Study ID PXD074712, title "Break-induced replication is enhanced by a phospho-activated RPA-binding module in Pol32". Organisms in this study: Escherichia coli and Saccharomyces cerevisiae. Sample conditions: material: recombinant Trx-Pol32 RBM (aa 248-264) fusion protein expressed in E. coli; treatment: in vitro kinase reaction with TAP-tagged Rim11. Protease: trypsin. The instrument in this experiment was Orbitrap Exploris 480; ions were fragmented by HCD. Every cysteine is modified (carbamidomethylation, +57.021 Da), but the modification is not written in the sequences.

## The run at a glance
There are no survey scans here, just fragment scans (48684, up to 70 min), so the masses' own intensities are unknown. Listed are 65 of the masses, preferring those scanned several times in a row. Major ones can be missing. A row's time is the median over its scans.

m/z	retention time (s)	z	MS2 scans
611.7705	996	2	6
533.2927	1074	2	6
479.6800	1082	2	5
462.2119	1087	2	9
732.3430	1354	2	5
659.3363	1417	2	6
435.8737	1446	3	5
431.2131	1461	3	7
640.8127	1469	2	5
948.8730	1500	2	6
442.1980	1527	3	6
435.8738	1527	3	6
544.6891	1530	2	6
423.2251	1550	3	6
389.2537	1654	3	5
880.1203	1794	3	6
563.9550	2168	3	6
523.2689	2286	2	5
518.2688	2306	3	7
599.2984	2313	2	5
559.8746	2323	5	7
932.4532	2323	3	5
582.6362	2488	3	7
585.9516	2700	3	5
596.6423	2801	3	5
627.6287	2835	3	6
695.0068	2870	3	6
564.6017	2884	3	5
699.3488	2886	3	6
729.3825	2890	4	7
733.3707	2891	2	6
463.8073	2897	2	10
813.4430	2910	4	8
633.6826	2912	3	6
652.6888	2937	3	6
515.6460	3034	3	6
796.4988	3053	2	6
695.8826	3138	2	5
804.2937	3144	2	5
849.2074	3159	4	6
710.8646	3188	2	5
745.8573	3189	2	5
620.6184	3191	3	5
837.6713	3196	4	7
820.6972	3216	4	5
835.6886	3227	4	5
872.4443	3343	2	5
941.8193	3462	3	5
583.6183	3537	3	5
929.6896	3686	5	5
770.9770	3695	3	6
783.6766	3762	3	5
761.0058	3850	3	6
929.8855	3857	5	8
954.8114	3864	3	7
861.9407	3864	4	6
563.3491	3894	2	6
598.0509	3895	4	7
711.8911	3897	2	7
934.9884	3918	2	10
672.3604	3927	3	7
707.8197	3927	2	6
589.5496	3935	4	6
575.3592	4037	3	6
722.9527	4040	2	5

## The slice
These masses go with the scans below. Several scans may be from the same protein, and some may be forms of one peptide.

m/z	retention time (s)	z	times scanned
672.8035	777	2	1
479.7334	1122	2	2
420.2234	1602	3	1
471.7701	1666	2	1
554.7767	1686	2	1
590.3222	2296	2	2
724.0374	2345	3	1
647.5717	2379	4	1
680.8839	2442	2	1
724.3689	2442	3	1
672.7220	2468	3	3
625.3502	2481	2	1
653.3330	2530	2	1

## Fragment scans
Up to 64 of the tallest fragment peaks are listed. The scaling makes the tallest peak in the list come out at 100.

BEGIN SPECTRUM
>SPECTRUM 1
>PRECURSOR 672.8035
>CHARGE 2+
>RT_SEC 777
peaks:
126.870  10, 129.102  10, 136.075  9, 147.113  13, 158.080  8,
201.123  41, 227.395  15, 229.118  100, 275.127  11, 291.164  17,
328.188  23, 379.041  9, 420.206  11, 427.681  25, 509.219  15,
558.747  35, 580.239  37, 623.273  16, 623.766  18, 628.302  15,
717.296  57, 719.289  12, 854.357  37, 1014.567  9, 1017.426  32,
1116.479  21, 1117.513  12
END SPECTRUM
Interpretation: VEVYHHCEGSK, almost certain, 99%
Marked peaks:
  129.102 y1-H2O
  136.075 immonium Y
  147.113 y1
  201.123 a2
  229.118 b2
  275.127 HH internal
  291.164 y3
  328.188 b3
  420.206 y4
  427.681 y7^2
  509.219 y8^2
  558.747 y9^2
  580.239 y5
  623.273 y10^2
  628.302 b5
  717.296 y6
  854.357 y7
  1017.426 y8
  1116.479 y9

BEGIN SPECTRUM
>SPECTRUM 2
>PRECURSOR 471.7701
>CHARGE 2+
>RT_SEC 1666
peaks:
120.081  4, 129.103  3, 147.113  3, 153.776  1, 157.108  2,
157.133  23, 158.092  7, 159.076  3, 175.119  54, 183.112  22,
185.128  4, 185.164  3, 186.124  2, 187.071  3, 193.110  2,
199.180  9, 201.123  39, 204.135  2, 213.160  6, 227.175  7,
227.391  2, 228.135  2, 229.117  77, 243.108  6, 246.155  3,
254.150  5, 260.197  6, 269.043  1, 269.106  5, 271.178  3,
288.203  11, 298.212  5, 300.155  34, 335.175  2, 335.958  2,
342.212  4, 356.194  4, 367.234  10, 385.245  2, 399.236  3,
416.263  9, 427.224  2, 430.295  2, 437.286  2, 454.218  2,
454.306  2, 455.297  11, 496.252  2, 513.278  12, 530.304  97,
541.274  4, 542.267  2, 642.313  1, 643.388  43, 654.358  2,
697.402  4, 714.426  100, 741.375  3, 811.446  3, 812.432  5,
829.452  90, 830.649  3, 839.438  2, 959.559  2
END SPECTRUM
Interpretation: LDAINQLR, almost certain, 99%
Marked peaks:
  157.108 y1-H2O
  157.133 AI-CO internal
  158.092 y1-NH3
  159.076 DA-CO internal
  175.119 y1
  185.128 AI internal
  187.071 DA internal
  201.123 a2
  228.135 IN internal
  229.117 b2
  243.108 NQ internal
  271.178 y2-NH3
  288.203 y2
  300.155 b3
  356.194 INQ internal
  399.236 y3-NH3
  416.263 y3
  513.278 y4-NH3
  530.304 y4
  643.388 y5
  697.402 y6-NH3
  714.426 y6
  811.446 y7-H2O
  812.432 y7-NH3
  829.452 y7

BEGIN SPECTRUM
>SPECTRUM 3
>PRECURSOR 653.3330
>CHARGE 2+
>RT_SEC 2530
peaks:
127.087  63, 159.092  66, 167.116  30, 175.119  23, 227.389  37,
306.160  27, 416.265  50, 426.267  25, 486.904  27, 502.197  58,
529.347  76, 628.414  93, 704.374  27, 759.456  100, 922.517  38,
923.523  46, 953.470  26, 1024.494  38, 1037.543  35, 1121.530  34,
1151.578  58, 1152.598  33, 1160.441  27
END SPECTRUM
Interpretation: GPNDYMVIGLAR, almost certain, 99%
Marked peaks:
  127.087 a2
  175.119 y1
  416.265 y4
  529.347 y5
  628.414 y6
  759.456 y7
  922.517 y8
  1037.543 y9
  1151.578 y10

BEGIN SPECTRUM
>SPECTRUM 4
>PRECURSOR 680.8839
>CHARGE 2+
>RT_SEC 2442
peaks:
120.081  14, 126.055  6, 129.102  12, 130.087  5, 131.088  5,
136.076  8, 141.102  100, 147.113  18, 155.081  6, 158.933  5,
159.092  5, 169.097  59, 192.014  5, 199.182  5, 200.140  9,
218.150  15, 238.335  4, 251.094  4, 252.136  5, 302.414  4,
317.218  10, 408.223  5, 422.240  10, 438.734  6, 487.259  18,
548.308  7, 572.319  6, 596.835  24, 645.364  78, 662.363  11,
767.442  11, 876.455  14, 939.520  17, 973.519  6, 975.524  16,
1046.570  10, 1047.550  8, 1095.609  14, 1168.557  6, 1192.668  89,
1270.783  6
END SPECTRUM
Interpretation: APPGVTAHVVDVAK, almost certain, 99%
Marked peaks:
  129.102 y1-H2O
  130.087 y1-NH3
  141.102 a2
  147.113 y1
  155.081 PG internal
  169.097 b2
  200.140 y2-H2O
  218.150 y2
  252.136 PPG internal
  317.218 y3
  422.240 b5
  548.308 y11^2
  572.319 b12^2
  596.835 y12^2
  645.364 y13^2
  767.442 y7
  939.520 y9
  1095.609 y11
  1192.668 y12

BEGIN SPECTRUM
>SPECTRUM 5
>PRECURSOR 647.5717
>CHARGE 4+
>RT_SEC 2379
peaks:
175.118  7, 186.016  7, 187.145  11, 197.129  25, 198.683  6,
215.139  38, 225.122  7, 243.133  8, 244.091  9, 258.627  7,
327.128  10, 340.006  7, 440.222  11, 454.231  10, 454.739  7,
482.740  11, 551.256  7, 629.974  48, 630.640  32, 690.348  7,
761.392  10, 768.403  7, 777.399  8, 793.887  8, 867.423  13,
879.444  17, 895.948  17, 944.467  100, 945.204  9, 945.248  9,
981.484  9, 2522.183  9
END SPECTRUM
Interpretation: ELENTIPGFTRPNHGYLESWAR, highly likely, 90%
Marked peaks:
  175.118 y1
  215.139 a2
  225.122 b2-H2O
  243.133 b2
  244.091 EN internal
  551.256 y9-NH3^2
  629.974 y16^3
  690.348 b18^3
  761.392 y6
  793.887 y13^2
  867.423 y14^2
  895.948 y15^2
  944.467 y16^2
  981.484 y8

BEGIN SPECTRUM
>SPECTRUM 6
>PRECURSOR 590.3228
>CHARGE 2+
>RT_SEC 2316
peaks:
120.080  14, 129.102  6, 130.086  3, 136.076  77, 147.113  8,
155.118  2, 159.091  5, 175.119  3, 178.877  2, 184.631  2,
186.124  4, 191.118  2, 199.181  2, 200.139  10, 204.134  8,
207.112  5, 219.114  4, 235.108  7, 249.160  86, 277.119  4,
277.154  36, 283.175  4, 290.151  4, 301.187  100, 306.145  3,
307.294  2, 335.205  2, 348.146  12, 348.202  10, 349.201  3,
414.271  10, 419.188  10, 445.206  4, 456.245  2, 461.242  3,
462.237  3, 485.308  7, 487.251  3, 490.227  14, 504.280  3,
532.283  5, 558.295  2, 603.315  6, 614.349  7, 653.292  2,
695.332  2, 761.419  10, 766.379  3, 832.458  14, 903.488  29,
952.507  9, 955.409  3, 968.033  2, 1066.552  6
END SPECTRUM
Interpretation: LYAAFEALPGK, almost certain, 99%
Marked peaks:
  120.080 immonium F
  129.102 y1-H2O
  130.086 y1-NH3
  136.076 immonium Y
  147.113 y1
  186.124 y2-H2O
  191.118 AF-CO internal
  204.134 y2
  207.112 YA-CO internal
  219.114 AF internal
  235.108 YA internal
  249.160 a2
  277.119 FE internal
  277.154 b2
  283.175 y3-H2O
  290.151 AAF internal
  301.187 y3
  306.145 YAA internal
  414.271 y4
  461.242 FEAL internal
  485.308 y5
  614.349 y6
  695.332 b6
  761.419 y7
  766.379 b7
  832.458 y8
  903.488 y9
  1066.552 y10

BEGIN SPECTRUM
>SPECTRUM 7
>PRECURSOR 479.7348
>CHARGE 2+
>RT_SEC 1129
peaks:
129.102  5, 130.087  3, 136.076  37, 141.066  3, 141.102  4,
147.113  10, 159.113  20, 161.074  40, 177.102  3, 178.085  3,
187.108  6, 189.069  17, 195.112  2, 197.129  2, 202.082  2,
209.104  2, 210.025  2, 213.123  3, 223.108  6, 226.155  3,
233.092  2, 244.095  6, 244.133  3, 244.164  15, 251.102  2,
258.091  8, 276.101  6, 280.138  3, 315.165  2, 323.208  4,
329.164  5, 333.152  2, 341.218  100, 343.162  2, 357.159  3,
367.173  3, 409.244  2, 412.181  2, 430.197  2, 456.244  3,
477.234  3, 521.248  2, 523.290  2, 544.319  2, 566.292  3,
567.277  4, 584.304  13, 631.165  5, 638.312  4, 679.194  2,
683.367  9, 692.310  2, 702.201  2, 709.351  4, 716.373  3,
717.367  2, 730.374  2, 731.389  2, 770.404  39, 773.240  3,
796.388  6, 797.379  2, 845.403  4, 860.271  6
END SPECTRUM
Interpretation: GMSVQDPPK, almost certain, 99%
Marked peaks:
  129.102 y1-H2O
  130.087 y1-NH3
  147.113 y1
  159.113 SV-CO internal
  161.074 a2
  187.108 SV internal
  189.069 b2
  195.112 PP internal
  226.155 y2-H2O
  244.164 y2
  258.091 b3-H2O
  276.101 b3
  315.165 SVQ internal
  323.208 y3-H2O
  341.218 y3
  343.162 VQD internal
  357.159 b4-H2O
  456.244 y4
  566.292 y5-H2O
  567.277 y5-NH3
  584.304 y5
  683.367 y6
  770.404 y7

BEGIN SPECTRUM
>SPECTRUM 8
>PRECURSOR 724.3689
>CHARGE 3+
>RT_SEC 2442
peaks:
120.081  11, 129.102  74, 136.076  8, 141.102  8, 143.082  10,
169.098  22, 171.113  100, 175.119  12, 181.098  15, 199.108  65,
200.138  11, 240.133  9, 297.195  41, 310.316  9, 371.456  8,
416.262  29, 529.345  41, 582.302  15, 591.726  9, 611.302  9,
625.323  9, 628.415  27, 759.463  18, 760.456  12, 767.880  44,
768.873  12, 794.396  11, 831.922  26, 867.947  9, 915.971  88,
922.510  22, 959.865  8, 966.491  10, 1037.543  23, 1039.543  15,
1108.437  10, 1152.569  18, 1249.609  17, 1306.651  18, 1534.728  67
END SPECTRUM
Relative to scan 3, the neutral mass is about 865.43 Da heavier. Recurring here: that scan's y1, y4, y5, y6, y7, y8 and y9.
Interpretation: AAPTPAKPMGPN[Deamidated]DYMVIGLAR, almost certain, 99%
Marked peaks:
  136.076 immonium Y
  141.102 AP-CO internal
  143.082 b2
  169.098 AP internal
  171.113 IG internal
  175.119 y1
  181.098 PT-H2O internal
  199.108 PT internal
  200.138 AK internal
  240.133 b3
  297.195 PAK internal
  416.262 y4
  529.345 y5
  625.323 y11^2
  628.415 y6
  759.463 y7
  767.880 y14^2
  831.922 y15^2
  915.971 y17^2
  922.510 y8
  966.491 y18^2
  1037.543 y9
  1152.569 y10
  1249.609 b13
  1306.651 y12
  1534.728 y14

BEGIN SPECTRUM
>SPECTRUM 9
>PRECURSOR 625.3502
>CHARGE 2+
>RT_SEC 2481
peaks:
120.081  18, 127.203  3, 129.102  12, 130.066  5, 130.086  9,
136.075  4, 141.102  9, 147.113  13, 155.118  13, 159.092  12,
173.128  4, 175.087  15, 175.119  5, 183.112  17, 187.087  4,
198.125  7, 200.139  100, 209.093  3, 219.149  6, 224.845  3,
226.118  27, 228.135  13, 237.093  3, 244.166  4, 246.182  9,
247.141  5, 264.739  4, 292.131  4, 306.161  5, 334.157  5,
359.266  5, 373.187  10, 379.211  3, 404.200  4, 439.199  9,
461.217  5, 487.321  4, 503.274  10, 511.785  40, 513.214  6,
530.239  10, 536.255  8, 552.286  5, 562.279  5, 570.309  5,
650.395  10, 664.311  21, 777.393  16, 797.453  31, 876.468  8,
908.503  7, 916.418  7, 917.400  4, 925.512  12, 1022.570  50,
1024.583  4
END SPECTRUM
Interpretation: NLPQFYQIVK, almost certain, 99%
Marked peaks:
  120.081 immonium F
  129.102 y1-H2O
  130.086 y1-NH3
  136.075 immonium Y
  147.113 y1
  198.125 PQ-CO internal
  200.139 a2
  226.118 PQ internal
  228.135 b2
  246.182 y2
  292.131 YQ internal
  359.266 y3
  373.187 PQF internal
  439.199 QFY internal
  487.321 y4
  503.274 y8-NH3^2
  511.785 y8^2
  536.255 PQFY internal
  552.286 FYQI internal
  650.395 y5
  664.311 PQFYQ internal
  777.393 PQFYQI internal
  797.453 y6
  908.503 y7-NH3
  925.512 y7
  1022.570 y8

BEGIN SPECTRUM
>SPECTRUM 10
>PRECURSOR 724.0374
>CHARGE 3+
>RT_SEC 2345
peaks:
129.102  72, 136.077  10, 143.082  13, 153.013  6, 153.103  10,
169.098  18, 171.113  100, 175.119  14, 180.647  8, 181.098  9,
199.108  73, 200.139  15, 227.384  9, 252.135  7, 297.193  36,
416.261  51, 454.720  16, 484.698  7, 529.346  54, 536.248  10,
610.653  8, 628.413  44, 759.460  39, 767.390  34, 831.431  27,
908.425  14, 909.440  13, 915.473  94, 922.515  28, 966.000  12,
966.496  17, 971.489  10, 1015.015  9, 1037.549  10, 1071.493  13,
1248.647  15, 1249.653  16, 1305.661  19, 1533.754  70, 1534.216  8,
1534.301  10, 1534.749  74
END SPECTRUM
Relative to scan 8, the neutral mass is about 0.99 Da lighter. The peaks in common include that scan's b2, y1, y4, y5, y6, y7, y8 and y9. Shifted by that mass, divided by the ion's charge: scan 8's y12 to 1305.661, y14 to 1533.754, y14^2 to 767.390, y15^2 to 831.431, y17^2 to 915.473.
Interpretation: AAPTPAKPMGPNDYMVIGLAR, highly likely, 90%
Marked peaks:
  136.077 immonium Y
  143.082 b2
  169.098 AP internal
  171.113 IG internal
  175.119 y1
  181.098 PT-H2O internal
  199.108 PT internal
  200.139 AK internal
  297.193 PAK internal
  416.261 y4
  529.346 y5
  628.413 y6
  759.460 y7
  767.390 y14^2
  831.431 y15^2
  915.473 y17^2
  922.515 y8
  966.000 y18^2
  966.496 y18^2+i
  1037.549 y9
  1248.647 y11
  1249.653 y11+i
  1305.661 y12
  1533.754 y14
  1534.749 y14+i

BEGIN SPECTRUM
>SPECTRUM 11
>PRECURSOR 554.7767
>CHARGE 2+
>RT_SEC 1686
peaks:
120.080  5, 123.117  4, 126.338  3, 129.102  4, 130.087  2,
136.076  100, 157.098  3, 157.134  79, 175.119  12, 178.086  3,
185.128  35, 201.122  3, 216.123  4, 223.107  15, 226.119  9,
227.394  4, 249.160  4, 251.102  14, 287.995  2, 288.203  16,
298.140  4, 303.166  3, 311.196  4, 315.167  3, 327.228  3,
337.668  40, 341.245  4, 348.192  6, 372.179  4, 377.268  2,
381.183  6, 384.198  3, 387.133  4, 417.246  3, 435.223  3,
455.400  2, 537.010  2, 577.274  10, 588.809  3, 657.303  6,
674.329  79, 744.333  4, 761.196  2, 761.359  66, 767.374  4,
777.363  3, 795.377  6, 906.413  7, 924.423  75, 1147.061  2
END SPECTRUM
Interpretation: ALYSPCEIR, almost certain, 99%
Marked peaks:
  136.076 immonium Y
  157.134 a2
  175.119 y1
  185.128 b2
  223.107 YS-CO internal
  251.102 YS internal
  288.203 y2
  337.668 y5^2
  348.192 b3
  372.179 y6-H2O^2
  381.183 y6^2
  387.133 PCE internal
  417.246 y3
  435.223 b4
  577.274 y4
  657.303 y5-NH3
  674.329 y5
  744.333 y6-NH3
  761.359 y6
  906.413 y7-H2O
  924.423 y7

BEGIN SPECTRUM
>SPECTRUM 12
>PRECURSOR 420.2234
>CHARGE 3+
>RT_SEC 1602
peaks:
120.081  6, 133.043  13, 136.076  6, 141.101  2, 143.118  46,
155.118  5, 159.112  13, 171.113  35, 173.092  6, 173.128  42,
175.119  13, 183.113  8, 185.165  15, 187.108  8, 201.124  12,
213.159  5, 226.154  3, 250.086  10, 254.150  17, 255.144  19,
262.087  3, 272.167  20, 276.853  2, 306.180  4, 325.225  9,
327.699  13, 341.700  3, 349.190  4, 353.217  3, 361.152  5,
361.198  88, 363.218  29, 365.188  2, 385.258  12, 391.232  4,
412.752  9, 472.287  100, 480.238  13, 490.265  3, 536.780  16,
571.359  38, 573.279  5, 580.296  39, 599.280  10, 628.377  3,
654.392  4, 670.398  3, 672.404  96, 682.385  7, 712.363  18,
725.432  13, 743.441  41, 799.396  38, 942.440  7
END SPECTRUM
Interpretation: VSITERPDWR, almost certain, 99%
Marked peaks:
  159.112 a2
  175.119 y1
  187.108 b2
  361.198 y2
  480.238 y7^2
  536.780 y8^2
  573.279 y4
  580.296 y9^2
  942.440 y7-NH3

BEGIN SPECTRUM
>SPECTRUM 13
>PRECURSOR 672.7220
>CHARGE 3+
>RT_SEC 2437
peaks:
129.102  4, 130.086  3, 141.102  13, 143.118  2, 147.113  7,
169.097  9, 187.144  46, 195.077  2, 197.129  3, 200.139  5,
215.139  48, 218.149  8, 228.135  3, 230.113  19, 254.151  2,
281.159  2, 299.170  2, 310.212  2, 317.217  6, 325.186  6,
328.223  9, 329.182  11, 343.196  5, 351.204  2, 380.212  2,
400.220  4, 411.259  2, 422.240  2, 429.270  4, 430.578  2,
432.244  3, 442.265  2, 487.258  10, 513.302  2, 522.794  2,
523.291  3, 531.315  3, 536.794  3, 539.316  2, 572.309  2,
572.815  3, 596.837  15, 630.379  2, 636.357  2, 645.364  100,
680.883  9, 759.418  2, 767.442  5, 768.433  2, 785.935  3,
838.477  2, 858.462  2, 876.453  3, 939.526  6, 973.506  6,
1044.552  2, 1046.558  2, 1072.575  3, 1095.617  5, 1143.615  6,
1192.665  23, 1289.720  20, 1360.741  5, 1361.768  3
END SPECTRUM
Relative to scan 4, this peptide measures about 655.39 Da heavier. Recurring here: that scan's y2, y3, y7, y9, y11, y12, y12^2 and y13^2.
Interpretation: TLLTQVAPPGVTAHVVDVAK, almost certain, 99%
Marked peaks:
  129.102 y1-H2O
  130.086 y1-NH3
  141.102 AP-CO internal
  147.113 y1
  169.097 AP internal
  187.144 a2
  197.129 b2-H2O
  200.139 y2-H2O
  215.139 b2
  218.149 y2
  228.135 QV internal
  230.113 TQ internal
  254.151 PGV internal
  299.170 QVA internal
  310.212 b3-H2O
  317.217 y3
  325.186 LTQ-H2O internal
  328.223 b3
  329.182 TQV internal
  343.196 LTQ internal
  351.204 PPGV internal
  400.220 TQVA internal
  411.259 b4-H2O
  429.270 b4
  432.244 y4
  442.265 LTQV internal
  513.302 y5-H2O
  531.315 y5
  539.316 b5-H2O
  596.837 y12^2
  630.379 y6
  636.357 y13-H2O^2
  645.364 y13^2
  680.883 y14^2
  767.442 y7
  785.935 y16-NH3^2
  838.477 y8
  939.526 y9
  1095.617 y11
  1192.665 y12
  1289.720 y13

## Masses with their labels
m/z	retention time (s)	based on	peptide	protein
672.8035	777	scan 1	VEVYHHCEGSK	cyaA
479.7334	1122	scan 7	GMSVQDPPK	cyaA
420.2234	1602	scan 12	VSITERPDWR	ygiC
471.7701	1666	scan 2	LDAINQLR	cyaA
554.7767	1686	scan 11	ALYSPCEIR	cyaA
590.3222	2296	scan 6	LYAAFEALPGK	cyaA
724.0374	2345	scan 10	AAPTPAKPMGPNDYMVIGLAR	manX
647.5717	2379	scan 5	ELENTIPGFTRPNHGYLESWAR	ung
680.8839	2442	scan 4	APPGVTAHVVDVAK	manX
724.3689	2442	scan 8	AAPTPAKPMGPN[Deamidated]DYMVIGLAR	manX
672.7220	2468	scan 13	TLLTQVAPPGVTAHVVDVAK	manX
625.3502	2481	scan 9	NLPQFYQIVK	cyaA
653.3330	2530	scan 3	GPNDYMVIGLAR	manX

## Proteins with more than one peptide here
- Scans 1, 2, 6, 7, 9 and 11: 6 peptides of Adenylate cyclase (cyaA, Q8XAP1). These scans cover residues 12-19, 82-90, 422-432, 542-550, 766-776 and 804-813 of its 848 residues.
- Scans 3, 4, 8, 10 and 13: 4 peptides of PTS system mannose-specific EIIAB component (manX, P69799). These scans cover residues 148-168 and 206-225 of its 323 residues.